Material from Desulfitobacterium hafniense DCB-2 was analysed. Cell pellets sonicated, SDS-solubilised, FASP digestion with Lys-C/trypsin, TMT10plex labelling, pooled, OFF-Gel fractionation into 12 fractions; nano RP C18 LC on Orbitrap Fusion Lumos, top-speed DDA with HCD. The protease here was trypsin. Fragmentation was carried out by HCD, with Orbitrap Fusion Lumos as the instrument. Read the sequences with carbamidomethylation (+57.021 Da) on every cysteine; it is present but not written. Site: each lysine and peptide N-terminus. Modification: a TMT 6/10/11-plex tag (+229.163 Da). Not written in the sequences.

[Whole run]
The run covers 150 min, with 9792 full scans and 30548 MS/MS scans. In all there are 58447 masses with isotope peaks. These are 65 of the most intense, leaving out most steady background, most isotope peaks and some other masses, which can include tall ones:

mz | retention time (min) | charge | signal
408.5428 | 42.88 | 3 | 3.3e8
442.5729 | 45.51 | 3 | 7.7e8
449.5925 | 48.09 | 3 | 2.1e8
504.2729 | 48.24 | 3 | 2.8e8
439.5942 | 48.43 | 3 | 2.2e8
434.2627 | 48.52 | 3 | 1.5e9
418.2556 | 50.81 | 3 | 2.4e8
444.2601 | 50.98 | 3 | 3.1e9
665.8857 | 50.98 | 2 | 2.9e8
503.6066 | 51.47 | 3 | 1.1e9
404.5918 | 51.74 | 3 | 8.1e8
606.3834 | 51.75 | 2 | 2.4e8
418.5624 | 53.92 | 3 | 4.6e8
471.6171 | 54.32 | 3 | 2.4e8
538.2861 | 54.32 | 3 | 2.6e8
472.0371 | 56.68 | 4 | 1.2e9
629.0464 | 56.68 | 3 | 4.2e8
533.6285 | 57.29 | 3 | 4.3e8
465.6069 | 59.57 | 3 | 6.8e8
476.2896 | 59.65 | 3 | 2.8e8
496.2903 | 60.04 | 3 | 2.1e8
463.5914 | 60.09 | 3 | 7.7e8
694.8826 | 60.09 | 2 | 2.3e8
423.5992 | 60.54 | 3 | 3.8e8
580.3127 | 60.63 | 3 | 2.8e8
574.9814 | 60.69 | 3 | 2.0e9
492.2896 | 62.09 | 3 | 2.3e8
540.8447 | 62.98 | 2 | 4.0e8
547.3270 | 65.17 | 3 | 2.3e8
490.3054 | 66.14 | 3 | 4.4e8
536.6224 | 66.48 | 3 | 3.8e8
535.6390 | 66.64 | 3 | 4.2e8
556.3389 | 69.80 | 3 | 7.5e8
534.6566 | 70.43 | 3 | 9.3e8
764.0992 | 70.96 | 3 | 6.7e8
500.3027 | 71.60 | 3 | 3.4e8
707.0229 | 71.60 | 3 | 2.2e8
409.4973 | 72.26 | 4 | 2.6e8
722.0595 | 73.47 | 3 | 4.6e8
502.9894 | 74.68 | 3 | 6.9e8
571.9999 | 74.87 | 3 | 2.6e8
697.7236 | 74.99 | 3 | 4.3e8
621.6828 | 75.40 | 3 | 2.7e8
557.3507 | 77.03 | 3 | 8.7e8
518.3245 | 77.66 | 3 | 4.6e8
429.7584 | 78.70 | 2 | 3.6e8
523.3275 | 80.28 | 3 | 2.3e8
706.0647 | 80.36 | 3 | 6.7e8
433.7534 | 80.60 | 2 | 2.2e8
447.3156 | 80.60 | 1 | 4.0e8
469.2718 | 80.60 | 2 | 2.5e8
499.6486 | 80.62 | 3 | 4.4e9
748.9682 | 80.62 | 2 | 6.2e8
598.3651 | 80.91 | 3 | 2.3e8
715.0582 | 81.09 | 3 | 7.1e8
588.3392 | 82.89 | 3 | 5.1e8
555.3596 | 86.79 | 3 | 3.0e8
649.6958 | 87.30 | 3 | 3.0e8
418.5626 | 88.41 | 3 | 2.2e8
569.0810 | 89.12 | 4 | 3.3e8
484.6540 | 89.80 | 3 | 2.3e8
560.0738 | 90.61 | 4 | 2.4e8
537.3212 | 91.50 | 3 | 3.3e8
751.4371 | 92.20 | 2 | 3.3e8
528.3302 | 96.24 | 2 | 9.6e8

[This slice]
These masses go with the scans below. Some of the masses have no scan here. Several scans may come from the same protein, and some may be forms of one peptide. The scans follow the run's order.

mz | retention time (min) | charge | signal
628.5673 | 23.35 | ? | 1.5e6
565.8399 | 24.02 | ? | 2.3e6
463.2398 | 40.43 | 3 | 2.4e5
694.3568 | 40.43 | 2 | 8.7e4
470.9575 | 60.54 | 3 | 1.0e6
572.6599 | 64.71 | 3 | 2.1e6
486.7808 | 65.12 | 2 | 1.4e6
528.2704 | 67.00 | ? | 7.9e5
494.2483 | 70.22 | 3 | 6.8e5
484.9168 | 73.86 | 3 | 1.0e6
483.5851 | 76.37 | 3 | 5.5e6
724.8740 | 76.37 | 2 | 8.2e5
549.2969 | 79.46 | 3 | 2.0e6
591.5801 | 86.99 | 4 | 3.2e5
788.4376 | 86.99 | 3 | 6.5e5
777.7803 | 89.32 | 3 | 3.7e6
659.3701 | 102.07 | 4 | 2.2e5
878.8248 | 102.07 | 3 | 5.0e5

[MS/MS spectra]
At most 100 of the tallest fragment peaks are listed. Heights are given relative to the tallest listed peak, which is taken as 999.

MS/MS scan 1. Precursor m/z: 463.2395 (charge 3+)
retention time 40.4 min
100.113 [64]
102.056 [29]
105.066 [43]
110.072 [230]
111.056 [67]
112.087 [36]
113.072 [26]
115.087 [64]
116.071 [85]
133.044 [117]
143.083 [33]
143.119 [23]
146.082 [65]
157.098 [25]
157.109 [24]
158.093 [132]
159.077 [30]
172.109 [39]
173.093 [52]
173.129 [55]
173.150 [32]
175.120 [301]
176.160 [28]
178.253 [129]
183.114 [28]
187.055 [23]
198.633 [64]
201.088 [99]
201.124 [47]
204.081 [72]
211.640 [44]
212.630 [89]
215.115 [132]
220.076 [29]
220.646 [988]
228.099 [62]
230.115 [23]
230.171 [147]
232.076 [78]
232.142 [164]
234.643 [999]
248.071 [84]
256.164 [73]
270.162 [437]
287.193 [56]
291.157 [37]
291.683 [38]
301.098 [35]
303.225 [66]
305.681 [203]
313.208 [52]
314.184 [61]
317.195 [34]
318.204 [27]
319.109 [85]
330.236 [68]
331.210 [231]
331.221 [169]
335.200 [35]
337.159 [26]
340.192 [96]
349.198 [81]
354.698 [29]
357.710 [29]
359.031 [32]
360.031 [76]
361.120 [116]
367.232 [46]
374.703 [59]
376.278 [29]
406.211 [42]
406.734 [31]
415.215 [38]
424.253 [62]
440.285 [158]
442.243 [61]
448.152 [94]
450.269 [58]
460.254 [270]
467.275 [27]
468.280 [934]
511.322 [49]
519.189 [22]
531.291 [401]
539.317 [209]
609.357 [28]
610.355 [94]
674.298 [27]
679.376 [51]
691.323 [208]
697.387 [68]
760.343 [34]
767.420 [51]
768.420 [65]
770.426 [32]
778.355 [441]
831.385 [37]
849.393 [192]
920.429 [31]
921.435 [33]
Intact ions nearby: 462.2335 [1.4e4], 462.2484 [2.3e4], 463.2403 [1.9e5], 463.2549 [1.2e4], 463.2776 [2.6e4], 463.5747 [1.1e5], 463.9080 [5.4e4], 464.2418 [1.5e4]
Top candidate: THAASCAQ[+0.9840]VGR
Certainty: secure, 99%
Alternative assignments: none found
Protein: Metal dependent phosphohydrolase (Dhaf_2464, B8FU78)
Fragment annotation: 110.072 is Imm-H | 112.087 is Imm-R-NH3 | 115.087 is internal-AA-CO | 133.044 is Imm-C(cam) | 143.083 is internal-AA | 157.098 is internal-VG | 157.109 is y1-H2O | 158.093 is y1-NH3 | 159.077 is internal-AS | 173.093 is internal-AQ[+0.9840]-CO | 175.120 is y1 | 201.088 is internal-AQ[+0.9840] | 204.081 is internal-CA-CO | 215.115 is y2-NH3 | 220.076 is internal-SC-CO | 230.115 is internal-AAS | 230.171 is tag ion | 232.076 is internal-CA | 232.142 is y2 | 234.643 is b2++ | 248.071 is internal-SC | 270.162 is b3++ | 301.098 is internal-ASC-H2O | 303.225 is a1 | 305.681 is b4++ | 314.184 is y3-NH3 | 319.109 is internal-ASC | 331.210 is y3 | 331.221 is b1 | 340.192 is b5-H2O++ | 349.198 is b5++ | 361.120 is internal-CAQ[+0.9840] | 440.285 is a2 | 442.243 is y4-H2O | 448.152 is internal-SCAQ[+0.9840] | 450.269 is b2-H2O | 460.254 is y4 | 468.280 is b2 | 511.322 is a3 | 531.291 is y5 | 539.317 is b3 | 610.355 is b4 | 674.298 is y6-NH3 | 679.376 is b5-H2O | 691.323 is y6 | 697.387 is b5 | 760.343 is y7-H2O | 778.355 is y7 | 831.385 is y8-H2O | 849.393 is y8 | 920.429 is y9 | 921.435 is y9 13C

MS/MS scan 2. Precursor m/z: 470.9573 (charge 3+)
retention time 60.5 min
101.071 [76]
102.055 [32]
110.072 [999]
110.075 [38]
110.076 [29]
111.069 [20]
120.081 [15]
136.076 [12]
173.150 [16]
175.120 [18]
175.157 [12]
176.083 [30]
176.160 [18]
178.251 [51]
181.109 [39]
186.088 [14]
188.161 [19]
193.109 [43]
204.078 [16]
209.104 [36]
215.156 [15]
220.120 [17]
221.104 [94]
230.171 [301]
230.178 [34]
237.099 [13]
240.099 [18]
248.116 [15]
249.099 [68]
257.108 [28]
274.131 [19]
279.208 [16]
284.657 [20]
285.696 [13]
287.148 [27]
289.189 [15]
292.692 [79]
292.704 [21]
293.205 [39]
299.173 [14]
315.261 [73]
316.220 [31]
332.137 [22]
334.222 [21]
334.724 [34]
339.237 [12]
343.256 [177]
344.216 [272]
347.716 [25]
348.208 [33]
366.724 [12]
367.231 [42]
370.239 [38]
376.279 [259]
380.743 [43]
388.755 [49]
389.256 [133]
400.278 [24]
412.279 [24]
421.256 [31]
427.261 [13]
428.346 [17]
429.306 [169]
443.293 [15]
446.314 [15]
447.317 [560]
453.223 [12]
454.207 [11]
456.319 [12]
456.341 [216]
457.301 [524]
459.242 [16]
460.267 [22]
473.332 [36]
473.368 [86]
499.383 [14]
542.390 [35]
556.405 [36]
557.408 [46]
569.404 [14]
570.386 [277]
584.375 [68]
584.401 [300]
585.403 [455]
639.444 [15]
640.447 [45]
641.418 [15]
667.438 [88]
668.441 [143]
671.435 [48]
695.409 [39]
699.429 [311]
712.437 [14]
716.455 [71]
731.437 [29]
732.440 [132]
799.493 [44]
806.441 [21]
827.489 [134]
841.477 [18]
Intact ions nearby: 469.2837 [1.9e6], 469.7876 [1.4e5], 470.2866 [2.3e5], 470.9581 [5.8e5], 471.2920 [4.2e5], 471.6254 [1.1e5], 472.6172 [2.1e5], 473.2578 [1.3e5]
Top candidate: NIIEQHAK
Certainty: secure, 99%
Alternative assignments: none found
Protein: Acyl-CoA dehydrogenase domain protein (Dhaf_4530, B8FWN3)
Fragment annotation: 101.071 is Imm-Q | 102.055 is Imm-E | 110.072 is Imm-H | 181.109 is internal-HA-CO | 209.104 is internal-HA | 230.171 is tag ion | 292.692 is y3++ | 316.220 is a1 | 344.216 is b1 | 348.208 is y4-NH3++ | 376.279 is y1 | 429.306 is a2 | 447.317 is y2 | 457.301 is b2 | 542.390 is a3 | 570.386 is b3 | 584.375 is y3 | 671.435 is a4 | 695.409 is y4-NH3 | 699.429 is b4 | 712.437 is y4 | 799.493 is a5 | 827.489 is b5 | 841.477 is y5

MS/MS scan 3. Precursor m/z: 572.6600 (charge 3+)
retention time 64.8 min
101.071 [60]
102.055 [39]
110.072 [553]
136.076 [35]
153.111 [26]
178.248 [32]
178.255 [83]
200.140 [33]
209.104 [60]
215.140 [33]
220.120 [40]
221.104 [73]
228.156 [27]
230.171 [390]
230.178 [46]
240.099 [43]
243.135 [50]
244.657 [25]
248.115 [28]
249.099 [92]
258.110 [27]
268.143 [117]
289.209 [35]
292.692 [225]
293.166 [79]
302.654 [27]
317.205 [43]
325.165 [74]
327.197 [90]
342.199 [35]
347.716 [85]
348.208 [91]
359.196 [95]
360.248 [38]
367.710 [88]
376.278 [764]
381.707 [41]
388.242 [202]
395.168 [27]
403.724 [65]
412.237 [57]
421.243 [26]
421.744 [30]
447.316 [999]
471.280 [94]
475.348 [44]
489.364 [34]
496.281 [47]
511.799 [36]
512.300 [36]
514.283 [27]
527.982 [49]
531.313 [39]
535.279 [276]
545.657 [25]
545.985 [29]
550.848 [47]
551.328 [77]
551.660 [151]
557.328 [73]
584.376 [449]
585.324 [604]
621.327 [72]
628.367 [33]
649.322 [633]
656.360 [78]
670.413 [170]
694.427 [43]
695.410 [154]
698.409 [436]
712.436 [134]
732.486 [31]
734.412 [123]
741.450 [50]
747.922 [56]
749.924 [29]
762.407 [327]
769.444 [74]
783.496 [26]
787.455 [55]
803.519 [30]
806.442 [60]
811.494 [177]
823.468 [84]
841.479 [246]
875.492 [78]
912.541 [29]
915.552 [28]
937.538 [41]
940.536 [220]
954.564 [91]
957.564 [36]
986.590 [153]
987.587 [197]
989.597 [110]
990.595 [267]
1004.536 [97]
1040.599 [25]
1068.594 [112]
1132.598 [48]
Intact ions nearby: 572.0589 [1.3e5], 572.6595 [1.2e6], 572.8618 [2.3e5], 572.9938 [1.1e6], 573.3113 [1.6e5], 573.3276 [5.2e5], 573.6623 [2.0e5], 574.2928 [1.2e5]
Against scan 2, this peptide measures about 305.11 Da heavier. Shared peaks include that scan's y1, y2, y3, y3++, y4 and y5. Shifted by that mass: that scan's b1 to 649.322 (b4 here), b2 to 762.407 (b5 here), b3 to 875.492 (b6 here), b4 to 1004.536 (b7 here), b5 to 1132.598 (b8 here).
Top candidate: SAM[+15.9949]NIIEQHAK
Certainty: secure, 99%
Alternative assignments: none found
Protein: Acyl-CoA dehydrogenase domain protein (Dhaf_4530, B8FWN3)
Fragment annotation: 101.071 is Imm-Q | 102.055 is Imm-E | 110.072 is Imm-H | 209.104 is internal-HA | 215.140 is internal-IE-CO | 230.171 is tag ion | 240.099 is internal-EQ-H2O | 243.135 is internal-IE | 258.110 is internal-EQ | 289.209 is a1 | 292.692 is y3++ | 317.205 is b1 | 348.208 is y4-NH3++ | 360.248 is a2 | 376.278 is y1 | 388.242 is b2 | 395.168 is internal-EQH | 412.237 is y5-H2O++ | 421.243 is y5++ | 447.316 is y2 | 471.280 is b3-CH4SO | 535.279 is b3 | 551.328 is p-CH4SO+++ | 551.660 is p-CH4SO+++ 13C | 584.376 is y3 | 585.324 is b4-CH4SO | 621.327 is a4 | 649.322 is b4 | 656.360 is y9-NH3++ | 694.427 is y4-H2O | 695.410 is y4-NH3 | 698.409 is b5-CH4SO | 712.436 is y4 | 734.412 is a5 | 762.407 is b5 | 811.494 is b6-CH4SO | 823.468 is y5-H2O | 841.479 is y5 | 875.492 is b6 | 937.538 is y6-NH3 | 940.536 is b7-CH4SO | 954.564 is y6 | 1004.536 is b7 | 1068.594 is b8-CH4SO | 1132.598 is b8

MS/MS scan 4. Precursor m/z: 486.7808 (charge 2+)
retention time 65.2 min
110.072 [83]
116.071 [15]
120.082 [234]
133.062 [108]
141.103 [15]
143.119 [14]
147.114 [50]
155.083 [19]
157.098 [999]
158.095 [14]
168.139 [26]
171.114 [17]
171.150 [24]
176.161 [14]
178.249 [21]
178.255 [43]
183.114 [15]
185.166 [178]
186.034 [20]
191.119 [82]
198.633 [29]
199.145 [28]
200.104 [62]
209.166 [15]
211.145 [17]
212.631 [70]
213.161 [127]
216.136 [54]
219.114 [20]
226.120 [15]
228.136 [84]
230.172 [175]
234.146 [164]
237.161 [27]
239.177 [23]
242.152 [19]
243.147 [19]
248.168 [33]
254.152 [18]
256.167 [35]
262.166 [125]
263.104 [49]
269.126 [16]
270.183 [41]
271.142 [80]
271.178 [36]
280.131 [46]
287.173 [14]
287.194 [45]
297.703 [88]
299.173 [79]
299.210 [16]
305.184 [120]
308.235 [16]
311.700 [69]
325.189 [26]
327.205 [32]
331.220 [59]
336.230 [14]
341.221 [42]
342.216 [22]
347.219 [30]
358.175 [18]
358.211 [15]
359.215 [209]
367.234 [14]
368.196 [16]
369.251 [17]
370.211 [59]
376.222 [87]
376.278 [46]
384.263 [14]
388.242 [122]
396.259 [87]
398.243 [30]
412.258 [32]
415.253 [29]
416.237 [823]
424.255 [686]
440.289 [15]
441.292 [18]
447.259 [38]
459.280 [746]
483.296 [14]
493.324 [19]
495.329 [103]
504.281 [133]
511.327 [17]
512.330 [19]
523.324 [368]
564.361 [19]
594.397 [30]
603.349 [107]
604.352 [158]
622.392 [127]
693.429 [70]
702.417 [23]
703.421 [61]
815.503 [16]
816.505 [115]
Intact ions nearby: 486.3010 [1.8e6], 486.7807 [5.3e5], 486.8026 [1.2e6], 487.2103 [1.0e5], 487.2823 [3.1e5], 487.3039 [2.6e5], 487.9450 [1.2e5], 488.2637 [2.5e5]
Top candidate: GHVVAFN
Certainty: probable, 95%
Alternative assignments: none found
Protein: Acyl-CoA dehydrogenase domain protein (Dhaf_4530, B8FWN3)
Fragment annotation: 110.072 is Imm-H | 120.082 is Imm-F | 133.062 is y1 | 230.172 is tag ion | 263.104 is y2-NH3 | 270.183 is internal-VVA | 280.131 is y2 | 287.194 is b1 | 311.700 is b4++ | 347.219 is b5++ | 396.259 is a2 | 424.255 is b2 | 495.329 is a3 | 523.324 is b3 | 594.397 is a4 | 622.392 is b4 | 693.429 is b5

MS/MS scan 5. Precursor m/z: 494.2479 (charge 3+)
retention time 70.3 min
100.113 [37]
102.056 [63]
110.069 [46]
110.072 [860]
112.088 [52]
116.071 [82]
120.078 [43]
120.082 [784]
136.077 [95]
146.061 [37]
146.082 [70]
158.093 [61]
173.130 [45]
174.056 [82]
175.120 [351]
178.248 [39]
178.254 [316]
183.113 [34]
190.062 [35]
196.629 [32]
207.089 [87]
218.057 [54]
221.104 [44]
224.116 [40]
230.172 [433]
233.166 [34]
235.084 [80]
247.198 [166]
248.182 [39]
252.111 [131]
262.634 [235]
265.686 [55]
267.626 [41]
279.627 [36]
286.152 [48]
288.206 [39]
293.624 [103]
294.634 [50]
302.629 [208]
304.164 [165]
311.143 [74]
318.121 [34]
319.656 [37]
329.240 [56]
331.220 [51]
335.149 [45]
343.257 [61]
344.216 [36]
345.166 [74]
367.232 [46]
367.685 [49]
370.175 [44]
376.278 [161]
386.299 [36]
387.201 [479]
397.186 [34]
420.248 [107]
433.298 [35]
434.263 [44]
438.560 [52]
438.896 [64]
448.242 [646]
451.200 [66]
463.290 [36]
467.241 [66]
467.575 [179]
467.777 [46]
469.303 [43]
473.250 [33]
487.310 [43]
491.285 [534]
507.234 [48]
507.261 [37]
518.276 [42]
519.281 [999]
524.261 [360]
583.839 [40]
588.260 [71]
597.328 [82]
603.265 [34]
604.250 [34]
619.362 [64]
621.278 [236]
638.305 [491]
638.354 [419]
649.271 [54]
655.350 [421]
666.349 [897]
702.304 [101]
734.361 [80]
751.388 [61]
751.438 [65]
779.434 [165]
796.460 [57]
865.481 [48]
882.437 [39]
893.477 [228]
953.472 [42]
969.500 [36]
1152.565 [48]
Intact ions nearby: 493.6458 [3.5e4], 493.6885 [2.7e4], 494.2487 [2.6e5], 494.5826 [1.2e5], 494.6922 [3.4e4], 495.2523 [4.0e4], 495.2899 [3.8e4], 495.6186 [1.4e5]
Top candidate: W[+31.9898]AFINHM[+15.9949]ER
Certainty: probable, 90%
Alternative assignments: none found
Protein: Metal dependent phosphohydrolase (Dhaf_2464, B8FU78)
Fragment annotation: 102.056 is Imm-E | 110.072 is Imm-H | 112.088 is Imm-R-NH3 | 120.082 is Imm-F | 158.093 is y1-NH3 | 175.120 is y1 | 224.116 is internal-NH-CO | 230.172 is tag ion | 252.111 is internal-NH | 262.634 is y4-CH4SO++ | 286.152 is y2-H2O | 294.634 is y4++ | 304.164 is y2 | 387.201 is y3-CH4SO | 420.248 is a1 | 448.242 is b1 | 451.200 is y3 | 491.285 is a2 | 507.261 is b6-NH3++ | 519.281 is b2 | 524.261 is y4-CH4SO | 588.260 is y4 | 638.305 is y5-CH4SO | 638.354 is a3 | 666.349 is b3 | 702.304 is y5 | 751.388 is y6-CH4SO | 751.438 is a4 | 779.434 is b4 | 865.481 is a5 | 893.477 is b5 | 969.500 is y8-CH4SO

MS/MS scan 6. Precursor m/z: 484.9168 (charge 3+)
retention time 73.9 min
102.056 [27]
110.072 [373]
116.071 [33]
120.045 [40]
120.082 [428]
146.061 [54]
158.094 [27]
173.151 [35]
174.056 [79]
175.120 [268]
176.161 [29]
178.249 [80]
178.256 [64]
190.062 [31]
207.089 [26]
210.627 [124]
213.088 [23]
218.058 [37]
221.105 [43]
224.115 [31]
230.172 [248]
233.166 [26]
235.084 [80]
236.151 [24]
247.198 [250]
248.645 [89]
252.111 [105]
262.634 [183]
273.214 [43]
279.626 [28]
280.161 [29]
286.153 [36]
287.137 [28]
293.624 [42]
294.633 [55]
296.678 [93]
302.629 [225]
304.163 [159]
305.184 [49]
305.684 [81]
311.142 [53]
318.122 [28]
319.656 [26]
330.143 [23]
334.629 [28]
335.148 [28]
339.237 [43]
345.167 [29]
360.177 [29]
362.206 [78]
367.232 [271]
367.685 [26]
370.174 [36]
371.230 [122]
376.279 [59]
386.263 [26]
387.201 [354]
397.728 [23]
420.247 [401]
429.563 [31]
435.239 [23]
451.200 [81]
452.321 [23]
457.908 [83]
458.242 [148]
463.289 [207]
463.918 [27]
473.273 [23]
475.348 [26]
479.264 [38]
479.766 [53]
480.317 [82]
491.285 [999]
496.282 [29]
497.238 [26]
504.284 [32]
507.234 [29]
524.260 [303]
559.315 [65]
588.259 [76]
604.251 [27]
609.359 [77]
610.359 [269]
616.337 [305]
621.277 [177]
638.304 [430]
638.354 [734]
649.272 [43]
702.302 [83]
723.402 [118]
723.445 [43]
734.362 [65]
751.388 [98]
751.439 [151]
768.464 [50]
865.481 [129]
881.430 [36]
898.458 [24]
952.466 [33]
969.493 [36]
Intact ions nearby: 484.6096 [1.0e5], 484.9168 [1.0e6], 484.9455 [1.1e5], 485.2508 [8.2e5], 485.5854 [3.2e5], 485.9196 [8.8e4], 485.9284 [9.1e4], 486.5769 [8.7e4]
Against scan 5, the neutral mass is about 27.99 Da lighter. The peaks in common include that scan's y1, y2, y3, y4, y4++ and y5. Shifted by that mass: that scan's b1 to 420.247, b2 to 491.285, b3 to 638.354, b4 to 751.439, b5 to 865.481.
Top candidate: W[+3.9949]AFINHM[+15.9949]ER
Certainty: probable, 90%
Alternative assignments: none found
Protein: Metal dependent phosphohydrolase (Dhaf_2464, B8FU78)
Fragment annotation: 102.056 is Imm-E | 110.072 is Imm-H | 120.082 is Imm-F | 158.094 is y1-NH3 | 175.120 is y1 | 224.115 is internal-NH-CO | 230.172 is tag ion | 252.111 is internal-NH | 262.634 is y4-CH4SO++ | 286.153 is y2-H2O | 287.137 is y2-NH3 | 294.633 is y4++ | 304.163 is y2 | 387.201 is y3-CH4SO | 420.247 is b1 | 451.200 is y3 | 463.289 is a2 | 473.273 is b2-H2O | 491.285 is b2 | 524.260 is y4-CH4SO | 588.259 is y4 | 610.359 is a3 | 638.304 is y5-CH4SO | 638.354 is b3 | 702.302 is y5 | 723.445 is a4 | 751.388 is y6-CH4SO | 751.439 is b4 | 865.481 is b5 | 898.458 is y7-CH4SO | 969.493 is y8-CH4SO

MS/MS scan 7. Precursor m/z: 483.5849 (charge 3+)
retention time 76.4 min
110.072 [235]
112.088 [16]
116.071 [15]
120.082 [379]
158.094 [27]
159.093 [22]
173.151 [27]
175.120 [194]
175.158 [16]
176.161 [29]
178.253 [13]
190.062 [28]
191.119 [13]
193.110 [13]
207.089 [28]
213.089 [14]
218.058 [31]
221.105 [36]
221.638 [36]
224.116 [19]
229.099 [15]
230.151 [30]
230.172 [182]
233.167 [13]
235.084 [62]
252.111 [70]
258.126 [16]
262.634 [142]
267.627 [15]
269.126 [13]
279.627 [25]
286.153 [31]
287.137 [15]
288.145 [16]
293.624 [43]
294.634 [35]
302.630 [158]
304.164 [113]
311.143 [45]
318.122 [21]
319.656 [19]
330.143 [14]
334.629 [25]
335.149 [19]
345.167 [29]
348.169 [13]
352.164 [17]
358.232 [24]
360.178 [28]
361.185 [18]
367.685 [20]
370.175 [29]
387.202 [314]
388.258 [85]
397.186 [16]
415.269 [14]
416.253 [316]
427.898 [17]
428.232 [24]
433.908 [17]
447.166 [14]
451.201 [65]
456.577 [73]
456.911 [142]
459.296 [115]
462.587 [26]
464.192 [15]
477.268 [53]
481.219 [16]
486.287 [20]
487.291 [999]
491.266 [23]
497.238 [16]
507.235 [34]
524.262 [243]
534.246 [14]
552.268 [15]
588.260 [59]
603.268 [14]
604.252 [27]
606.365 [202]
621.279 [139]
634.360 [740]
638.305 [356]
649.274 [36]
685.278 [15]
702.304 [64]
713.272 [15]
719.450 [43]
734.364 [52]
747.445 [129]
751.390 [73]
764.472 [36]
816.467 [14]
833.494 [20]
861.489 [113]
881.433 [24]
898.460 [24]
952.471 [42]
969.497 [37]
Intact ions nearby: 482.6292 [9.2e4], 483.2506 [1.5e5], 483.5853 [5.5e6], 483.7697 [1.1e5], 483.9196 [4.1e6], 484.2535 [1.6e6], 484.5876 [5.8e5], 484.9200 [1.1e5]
Compared with scan 6, the neutral mass is about 4.00 Da lighter. The peaks in common include that scan's y1, y2, y3, y4, y4++ and y5. Shifted by that mass: scan 6's b1 to 416.253, b2 to 487.291, b3 to 634.360, b4 to 747.445, b5 to 861.489.
Top candidate: WAFINHM[+15.9949]ER
Certainty: secure, 99%
Alternative assignments: none found
Protein: Metal dependent phosphohydrolase (Dhaf_2464, B8FU78)
Fragment annotation: 110.072 is Imm-H | 112.088 is Imm-R-NH3 | 120.082 is Imm-F | 158.094 is y1-NH3 | 159.093 is Imm-W | 175.120 is y1 | 224.116 is internal-NH-CO | 230.172 is tag ion | 252.111 is internal-NH | 262.634 is y4-CH4SO++ | 286.153 is y2-H2O | 287.137 is y2-NH3 | 294.634 is y4++ | 304.164 is y2 | 387.202 is y3-CH4SO | 388.258 is a1 | 416.253 is b1 | 451.201 is y3 | 459.296 is a2 | 487.291 is b2 | 491.266 is b6-NH3++ | 524.262 is y4-CH4SO | 588.260 is y4 | 606.365 is a3 | 634.360 is b3 | 638.305 is y5-CH4SO | 685.278 is y5-NH3 | 702.304 is y5 | 719.450 is a4 | 747.445 is b4 | 751.390 is y6-CH4SO | 833.494 is a5 | 861.489 is b5 | 898.460 is y7-CH4SO | 969.497 is y8-CH4SO

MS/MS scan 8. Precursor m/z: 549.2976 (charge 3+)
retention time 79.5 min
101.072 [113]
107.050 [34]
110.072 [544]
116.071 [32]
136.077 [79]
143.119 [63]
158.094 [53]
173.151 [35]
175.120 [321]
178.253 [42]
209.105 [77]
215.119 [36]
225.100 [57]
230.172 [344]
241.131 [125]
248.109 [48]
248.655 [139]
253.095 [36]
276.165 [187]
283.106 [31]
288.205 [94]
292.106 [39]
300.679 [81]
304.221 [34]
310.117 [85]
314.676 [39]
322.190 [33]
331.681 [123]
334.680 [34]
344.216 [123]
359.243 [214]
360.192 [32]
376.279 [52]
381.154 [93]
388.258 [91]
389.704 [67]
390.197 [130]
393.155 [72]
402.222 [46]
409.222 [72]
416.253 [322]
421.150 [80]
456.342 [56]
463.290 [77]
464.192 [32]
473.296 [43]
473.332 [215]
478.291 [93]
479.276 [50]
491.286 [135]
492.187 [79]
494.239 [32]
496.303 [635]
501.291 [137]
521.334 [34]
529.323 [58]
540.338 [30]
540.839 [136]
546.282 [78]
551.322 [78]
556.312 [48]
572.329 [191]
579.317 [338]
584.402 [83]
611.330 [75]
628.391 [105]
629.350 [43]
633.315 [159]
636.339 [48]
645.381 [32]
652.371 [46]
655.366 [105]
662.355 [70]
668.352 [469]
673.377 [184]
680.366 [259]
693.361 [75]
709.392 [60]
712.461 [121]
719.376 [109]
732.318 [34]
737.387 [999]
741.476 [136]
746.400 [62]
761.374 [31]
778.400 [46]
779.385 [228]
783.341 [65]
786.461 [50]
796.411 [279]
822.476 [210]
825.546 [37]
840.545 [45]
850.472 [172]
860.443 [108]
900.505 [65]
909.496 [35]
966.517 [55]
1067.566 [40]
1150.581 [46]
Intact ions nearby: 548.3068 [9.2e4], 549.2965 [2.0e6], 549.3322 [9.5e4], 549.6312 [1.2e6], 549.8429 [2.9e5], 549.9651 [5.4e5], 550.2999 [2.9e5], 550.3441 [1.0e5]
Top candidate: WYTGLQGDHALR
Certainty: secure, 99%
Alternative assignments: none found
Protein: Metal dependent phosphohydrolase (Dhaf_2464, B8FU78)
Fragment annotation: 101.072 is Imm-Q | 110.072 is Imm-H | 136.077 is Imm-Y | 158.094 is y1-NH3 | 175.120 is y1 | 209.105 is internal-HA | 225.100 is internal-DH-CO | 230.172 is tag ion | 248.655 is y4++ | 253.095 is internal-DH | 288.205 is y2 | 310.117 is internal-GDH | 322.190 is internal-HAL | 334.680 is y6++ | 359.243 is y3 | 381.154 is internal-GDHA | 388.258 is a1 | 389.704 is y7-H2O++ | 390.197 is y7-NH3++ | 416.253 is b1 | 478.291 is y4-H2O | 479.276 is y4-NH3 | 496.303 is y4 | 551.322 is a2 | 579.317 is b2 | 611.330 is y5 | 652.371 is a3 | 662.355 is b3-H2O | 668.352 is y6 | 680.366 is b3 | 709.392 is a4 | 719.376 is b4-H2O | 737.387 is b4 | 778.400 is y7-H2O | 779.385 is y7-NH3 | 796.411 is y7 | 822.476 is a5 | 850.472 is b5 | 909.496 is y8 | 966.517 is y9 | 1067.566 is y10 | 1150.581 is b8

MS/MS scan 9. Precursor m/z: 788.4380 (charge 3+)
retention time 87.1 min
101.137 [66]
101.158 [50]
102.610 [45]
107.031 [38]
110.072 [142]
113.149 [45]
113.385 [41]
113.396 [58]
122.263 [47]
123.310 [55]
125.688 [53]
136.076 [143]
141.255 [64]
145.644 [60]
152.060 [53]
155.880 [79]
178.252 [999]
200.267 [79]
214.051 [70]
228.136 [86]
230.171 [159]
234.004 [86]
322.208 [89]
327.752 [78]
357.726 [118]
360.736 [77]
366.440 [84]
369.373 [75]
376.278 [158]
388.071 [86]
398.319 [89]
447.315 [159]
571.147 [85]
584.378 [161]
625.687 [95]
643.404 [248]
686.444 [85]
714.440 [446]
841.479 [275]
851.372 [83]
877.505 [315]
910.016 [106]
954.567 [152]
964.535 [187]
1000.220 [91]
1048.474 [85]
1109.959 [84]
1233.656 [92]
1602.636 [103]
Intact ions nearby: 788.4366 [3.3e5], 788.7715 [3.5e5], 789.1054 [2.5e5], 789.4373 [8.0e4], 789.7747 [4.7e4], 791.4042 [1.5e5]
Relative to scan 3, the neutral mass is about 647.33 Da heavier. The peaks in common include scan 3's y1, y2, y3, y5 and y6. Shifted by that mass: scan 3's b1 to 964.535 (b8 here).
Top candidate: AATLGAYSAM[+15.9949]NIIEQHAK
Certainty: secure, 99%
Alternative assignments: none found
Protein: Acyl-CoA dehydrogenase domain protein (Dhaf_4530, B8FWN3)
Fragment annotation: 110.072 is Imm-H | 136.076 is Imm-Y | 230.171 is tag ion | 376.278 is y1 | 447.315 is y2 | 584.378 is y3 | 643.404 is b5 | 686.444 is a6 | 714.440 is b6 | 841.479 is y5 | 877.505 is b7 | 954.567 is y6 | 964.535 is b8

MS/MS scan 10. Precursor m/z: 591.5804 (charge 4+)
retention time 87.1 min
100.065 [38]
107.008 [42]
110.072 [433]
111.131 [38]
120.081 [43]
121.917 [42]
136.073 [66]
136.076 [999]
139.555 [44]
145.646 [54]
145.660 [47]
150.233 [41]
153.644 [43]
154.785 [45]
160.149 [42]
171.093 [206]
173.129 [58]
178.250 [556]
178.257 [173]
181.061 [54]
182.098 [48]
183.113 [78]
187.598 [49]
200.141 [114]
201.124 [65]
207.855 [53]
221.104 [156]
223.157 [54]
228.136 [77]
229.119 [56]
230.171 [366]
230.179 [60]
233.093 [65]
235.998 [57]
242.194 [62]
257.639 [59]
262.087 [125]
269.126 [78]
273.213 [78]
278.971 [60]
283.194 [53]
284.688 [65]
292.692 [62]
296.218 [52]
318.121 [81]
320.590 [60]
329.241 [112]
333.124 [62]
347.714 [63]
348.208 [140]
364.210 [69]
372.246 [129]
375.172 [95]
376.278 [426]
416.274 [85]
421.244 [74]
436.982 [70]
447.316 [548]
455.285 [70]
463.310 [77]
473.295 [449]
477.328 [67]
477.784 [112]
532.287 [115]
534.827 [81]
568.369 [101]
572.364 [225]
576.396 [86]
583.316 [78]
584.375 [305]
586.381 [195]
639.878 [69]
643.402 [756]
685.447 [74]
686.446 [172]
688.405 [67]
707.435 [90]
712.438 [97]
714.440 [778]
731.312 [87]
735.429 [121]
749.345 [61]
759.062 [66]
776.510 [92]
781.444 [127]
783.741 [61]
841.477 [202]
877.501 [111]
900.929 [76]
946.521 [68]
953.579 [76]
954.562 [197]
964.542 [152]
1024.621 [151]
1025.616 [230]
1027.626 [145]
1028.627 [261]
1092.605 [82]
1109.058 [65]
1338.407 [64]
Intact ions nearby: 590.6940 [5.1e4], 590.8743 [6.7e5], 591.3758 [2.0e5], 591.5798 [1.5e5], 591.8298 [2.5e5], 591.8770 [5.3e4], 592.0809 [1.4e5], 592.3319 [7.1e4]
The same neutral mass as scan 9, at another charge and at about the same time. The peaks in common include scan 9's b6, b7, b8, y1, y2, y3, y5 and y6.
Top candidate: AATLGAYSAM[+15.9949]NIIEQHAK
Certainty: secure, 99%
Alternative assignments: none found
Protein: Acyl-CoA dehydrogenase domain protein (Dhaf_4530, B8FWN3)
Fragment annotation: 110.072 is Imm-H | 136.076 is Imm-Y | 200.141 is internal-NI-CO | 228.136 is internal-NI | 230.171 is tag ion | 262.087 is internal-M[+15.9949]N | 273.213 is a1 | 292.692 is y3++ | 333.124 is internal-AM[+15.9949]N | 348.208 is y4-NH3++ | 372.246 is b2 | 375.172 is internal-M[+15.9949]NI | 376.278 is y1 | 421.244 is y5++ | 447.316 is y2 | 455.285 is b3-H2O | 473.295 is b3 | 477.784 is y6++ | 568.369 is b4-H2O | 584.375 is y3 | 586.381 is b4 | 643.402 is b5 | 686.446 is a6 | 712.438 is y4 | 714.440 is b6 | 841.477 is y5 | 877.501 is b7 | 946.521 is b8-H2O | 954.562 is y6 | 964.542 is b8

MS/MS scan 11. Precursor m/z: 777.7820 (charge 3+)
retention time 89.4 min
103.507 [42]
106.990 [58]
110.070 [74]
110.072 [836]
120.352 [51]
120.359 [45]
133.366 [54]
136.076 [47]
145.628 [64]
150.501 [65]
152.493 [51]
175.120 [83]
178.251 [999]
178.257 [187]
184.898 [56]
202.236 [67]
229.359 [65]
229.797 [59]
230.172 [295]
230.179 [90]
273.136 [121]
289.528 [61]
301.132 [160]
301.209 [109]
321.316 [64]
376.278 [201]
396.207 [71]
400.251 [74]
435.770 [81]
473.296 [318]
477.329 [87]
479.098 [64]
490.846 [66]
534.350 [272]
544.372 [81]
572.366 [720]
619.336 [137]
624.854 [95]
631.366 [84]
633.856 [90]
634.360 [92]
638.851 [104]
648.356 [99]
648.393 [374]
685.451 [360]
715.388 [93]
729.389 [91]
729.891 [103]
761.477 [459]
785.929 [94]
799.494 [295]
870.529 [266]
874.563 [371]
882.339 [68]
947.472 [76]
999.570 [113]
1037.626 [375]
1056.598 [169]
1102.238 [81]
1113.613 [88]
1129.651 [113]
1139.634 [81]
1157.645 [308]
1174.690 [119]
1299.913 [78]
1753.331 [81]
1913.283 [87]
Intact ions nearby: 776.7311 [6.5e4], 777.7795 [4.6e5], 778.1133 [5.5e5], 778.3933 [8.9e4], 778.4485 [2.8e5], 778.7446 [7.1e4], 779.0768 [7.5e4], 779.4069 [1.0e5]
Top candidate: ATAVLNAEGTHYLLNGTK
Certainty: secure, 99%
Alternative assignments: none found
Protein: Acyl-CoA dehydrogenase domain protein (Dhaf_4530, B8FWN3)
Fragment annotation: 110.072 is Imm-H | 136.076 is Imm-Y | 230.172 is tag ion | 273.136 is internal-HY-CO | 301.132 is internal-HY | 301.209 is b1 | 376.278 is y1 | 473.296 is b3 | 477.329 is y2 | 534.350 is y3 | 544.372 is a4 | 572.366 is b4 | 631.366 is y4-NH3 | 638.851 is b11-H2O++ | 648.393 is y4 | 685.451 is b5 | 729.389 is b12++ | 729.891 is b12++ 13C | 761.477 is y5 | 785.929 is b13++ | 799.494 is b6 | 870.529 is b7 | 874.563 is y6 | 999.570 is b8 | 1037.626 is y7 | 1056.598 is b9 | 1129.651 is a10 | 1139.634 is b10-H2O | 1157.645 is b10 | 1174.690 is y8

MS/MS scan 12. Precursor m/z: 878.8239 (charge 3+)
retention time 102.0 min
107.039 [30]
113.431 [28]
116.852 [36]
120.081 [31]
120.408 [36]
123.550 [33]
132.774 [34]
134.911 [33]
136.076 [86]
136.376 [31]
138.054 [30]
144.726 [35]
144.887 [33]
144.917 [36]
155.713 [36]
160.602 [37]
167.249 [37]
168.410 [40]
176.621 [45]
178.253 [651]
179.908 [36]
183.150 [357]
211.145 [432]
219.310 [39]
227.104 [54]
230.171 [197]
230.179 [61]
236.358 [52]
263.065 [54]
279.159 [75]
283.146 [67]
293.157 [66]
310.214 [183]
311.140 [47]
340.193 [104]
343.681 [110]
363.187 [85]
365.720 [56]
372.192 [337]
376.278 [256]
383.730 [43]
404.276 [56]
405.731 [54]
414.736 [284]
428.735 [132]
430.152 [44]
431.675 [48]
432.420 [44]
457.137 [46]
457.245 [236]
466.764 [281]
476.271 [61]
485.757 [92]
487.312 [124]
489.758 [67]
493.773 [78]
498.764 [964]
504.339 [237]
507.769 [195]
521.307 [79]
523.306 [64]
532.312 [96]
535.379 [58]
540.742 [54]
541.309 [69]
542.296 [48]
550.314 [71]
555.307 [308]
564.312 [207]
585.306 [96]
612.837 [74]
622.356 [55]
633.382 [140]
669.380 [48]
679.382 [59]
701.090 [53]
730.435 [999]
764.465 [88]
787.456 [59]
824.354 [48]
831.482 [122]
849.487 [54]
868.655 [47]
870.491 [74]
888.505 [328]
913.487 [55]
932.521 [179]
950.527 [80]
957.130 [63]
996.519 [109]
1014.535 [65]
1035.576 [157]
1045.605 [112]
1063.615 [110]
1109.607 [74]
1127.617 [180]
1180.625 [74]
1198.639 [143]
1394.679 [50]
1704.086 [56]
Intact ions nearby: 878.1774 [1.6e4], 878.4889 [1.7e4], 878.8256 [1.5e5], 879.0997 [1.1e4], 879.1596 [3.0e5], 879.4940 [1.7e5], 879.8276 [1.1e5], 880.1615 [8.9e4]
Top candidate: M[+15.9949]AHTGIGTLPIVYFGTPEQK
Certainty: probable, 95%
Alternative assignments: none found
Protein: Acyl-CoA dehydrogenase domain protein (Dhaf_4530, B8FWN3)
Fragment annotation: 120.081 is Imm-F | 136.076 is Imm-Y | 183.150 is internal-LP-CO | 211.145 is internal-LP | 227.104 is internal-PE | 230.171 is tag ion | 283.146 is internal-YF-CO | 293.157 is b3++ | 310.214 is internal-PIV | 311.140 is internal-YF | 343.681 is b4++ | 363.187 is b5-H2O++ | 365.720 is y4++ | 372.192 is b5++ | 376.278 is y1 | 428.735 is b6++ | 457.245 is b7++ | 487.312 is y2-NH3 | 498.764 is b8-H2O++ | 504.339 is y2 | 507.769 is b8++ | 521.307 is b3-CH4SO | 555.307 is b9-H2O++ | 564.312 is b9++ | 585.306 is b3 | 612.837 is b10++ | 622.356 is b4-CH4SO | 633.382 is y3 | 669.380 is b11++ | 679.382 is b5-CH4SO | 730.435 is y4 | 831.482 is y5 | 849.487 is b7-CH4SO | 870.491 is y6-H2O | 888.505 is y6 | 913.487 is b7 | 950.527 is b8-CH4SO | 996.519 is b8-H2O | 1014.535 is b8 | 1035.576 is y7 | 1063.615 is b9-CH4SO | 1109.607 is b9-H2O | 1127.617 is b9 | 1180.625 is y8-H2O | 1198.639 is y8

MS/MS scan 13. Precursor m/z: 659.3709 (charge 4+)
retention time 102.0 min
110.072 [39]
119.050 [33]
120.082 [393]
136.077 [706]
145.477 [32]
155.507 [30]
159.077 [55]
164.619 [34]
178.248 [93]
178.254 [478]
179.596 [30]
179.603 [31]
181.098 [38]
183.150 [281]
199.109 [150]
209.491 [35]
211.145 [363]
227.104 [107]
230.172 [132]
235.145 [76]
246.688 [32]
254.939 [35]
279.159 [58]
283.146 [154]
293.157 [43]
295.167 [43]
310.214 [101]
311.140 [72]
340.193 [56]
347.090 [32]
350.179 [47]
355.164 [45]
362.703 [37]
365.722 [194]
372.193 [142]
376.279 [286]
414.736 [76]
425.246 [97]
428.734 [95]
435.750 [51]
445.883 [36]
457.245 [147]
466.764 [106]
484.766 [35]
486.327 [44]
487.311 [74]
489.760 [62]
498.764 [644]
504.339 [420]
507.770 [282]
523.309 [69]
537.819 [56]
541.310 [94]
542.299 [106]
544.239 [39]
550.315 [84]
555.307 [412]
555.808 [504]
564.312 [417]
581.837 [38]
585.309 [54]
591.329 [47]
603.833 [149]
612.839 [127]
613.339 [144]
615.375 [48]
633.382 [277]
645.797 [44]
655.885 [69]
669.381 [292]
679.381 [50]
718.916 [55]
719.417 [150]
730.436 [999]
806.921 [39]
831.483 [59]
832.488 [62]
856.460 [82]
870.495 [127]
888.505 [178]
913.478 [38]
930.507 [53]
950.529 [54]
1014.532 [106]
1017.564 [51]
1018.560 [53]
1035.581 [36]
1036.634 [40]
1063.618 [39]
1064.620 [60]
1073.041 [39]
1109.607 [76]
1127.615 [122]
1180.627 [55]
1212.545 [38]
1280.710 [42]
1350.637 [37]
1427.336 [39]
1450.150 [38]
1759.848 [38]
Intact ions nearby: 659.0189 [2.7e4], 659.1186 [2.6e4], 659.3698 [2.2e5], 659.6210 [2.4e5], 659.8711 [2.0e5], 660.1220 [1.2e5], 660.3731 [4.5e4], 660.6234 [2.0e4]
Same neutral mass as scan 12, in a different charge state and at about the same time. Shared peaks include that scan's y1, y2, y3, y4, y4++, y5, y6 and y7.
Top candidate: M[+15.9949]AHTGIGTLPIVYFGTPEQK
Certainty: probable, 95%
Alternative assignments: none found
Protein: Acyl-CoA dehydrogenase domain protein (Dhaf_4530, B8FWN3)
Fragment annotation: 110.072 is Imm-H | 120.082 is Imm-F | 136.077 is Imm-Y | 159.077 is internal-TG | 181.098 is internal-TP-H2O | 183.150 is internal-LP-CO | 199.109 is internal-TP | 211.145 is internal-LP | 227.104 is internal-PE | 230.172 is tag ion | 283.146 is internal-YF-CO | 293.157 is b3++ | 310.214 is internal-PIV | 311.140 is internal-YF | 355.164 is internal-PEQ | 365.722 is y4++ | 372.193 is b5++ | 376.279 is y1 | 428.734 is b6++ | 435.750 is y6-H2O++ | 457.245 is b7++ | 486.327 is y2-H2O | 487.311 is y2-NH3 | 498.764 is b8-H2O++ | 504.339 is y2 | 507.770 is b8++ | 555.307 is b9-H2O++ | 555.808 is b9-H2O++ 13C | 564.312 is b9++ | 585.309 is b3 | 603.833 is b10-H2O++ | 612.839 is b10++ | 613.339 is b10++ 13C | 615.375 is y3-H2O | 633.382 is y3 | 669.381 is b11++ | 679.381 is b5-CH4SO | 718.916 is b12++ | 730.436 is y4 | 831.483 is y5 | 832.488 is y5 13C | 856.460 is b6 | 870.495 is y6-H2O | 888.505 is y6 | 913.478 is b7 | 950.529 is b8-CH4SO | 1014.532 is b8 | 1017.564 is y7-H2O | 1018.560 is y7-H2O 13C | 1035.581 is y7 | 1063.618 is b9-CH4SO | 1109.607 is b9-H2O | 1127.615 is b9 | 1180.627 is y8-H2O

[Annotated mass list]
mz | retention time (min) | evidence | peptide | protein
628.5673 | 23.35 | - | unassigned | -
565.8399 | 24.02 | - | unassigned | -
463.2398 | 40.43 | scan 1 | THAASCAQ[+0.9840]VGR | Metal dependent phosphohydrolase (B8FU78)
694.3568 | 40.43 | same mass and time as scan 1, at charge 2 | THAASCAQ[+0.9840]VGR | Metal dependent phosphohydrolase (B8FU78)
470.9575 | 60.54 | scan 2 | NIIEQHAK | Acyl-CoA dehydrogenase domain protein (B8FWN3)
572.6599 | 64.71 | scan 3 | SAM[+15.9949]NIIEQHAK | Acyl-CoA dehydrogenase domain protein (B8FWN3)
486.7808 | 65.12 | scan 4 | GHVVAFN | Acyl-CoA dehydrogenase domain protein (B8FWN3)
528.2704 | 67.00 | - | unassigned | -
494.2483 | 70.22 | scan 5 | W[+31.9898]AFINHM[+15.9949]ER | Metal dependent phosphohydrolase (B8FU78)
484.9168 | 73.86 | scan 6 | W[+3.9949]AFINHM[+15.9949]ER | Metal dependent phosphohydrolase (B8FU78)
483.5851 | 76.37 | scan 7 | WAFINHM[+15.9949]ER | Metal dependent phosphohydrolase (B8FU78)
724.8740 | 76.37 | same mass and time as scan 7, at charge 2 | WAFINHM[+15.9949]ER | Metal dependent phosphohydrolase (B8FU78)
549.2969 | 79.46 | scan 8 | WYTGLQGDHALR | Metal dependent phosphohydrolase (B8FU78)
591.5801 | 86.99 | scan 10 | AATLGAYSAM[+15.9949]NIIEQHAK | Acyl-CoA dehydrogenase domain protein (B8FWN3)
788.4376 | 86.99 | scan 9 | AATLGAYSAM[+15.9949]NIIEQHAK | Acyl-CoA dehydrogenase domain protein (B8FWN3)
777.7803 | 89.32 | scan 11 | ATAVLNAEGTHYLLNGTK | Acyl-CoA dehydrogenase domain protein (B8FWN3)
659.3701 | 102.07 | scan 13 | M[+15.9949]AHTGIGTLPIVYFGTPEQK | Acyl-CoA dehydrogenase domain protein (B8FWN3)
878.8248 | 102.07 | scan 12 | M[+15.9949]AHTGIGTLPIVYFGTPEQK | Acyl-CoA dehydrogenase domain protein (B8FWN3)

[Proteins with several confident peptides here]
- Scans 1, 5, 6, 7 and 8: 3 peptides of Metal dependent phosphohydrolase (Dhaf_2464, B8FU78). These scans cover residues 3-11, 35-45 and 70-81 of its 159 residues.
- Scans 2, 3, 4, 9, 10, 11, 12 and 13: 6 peptides of Acyl-CoA dehydrogenase domain protein (Dhaf_4530, B8FWN3). These scans cover residues 111-130, 162-179, 251-257 and 524-541 of its 591 residues.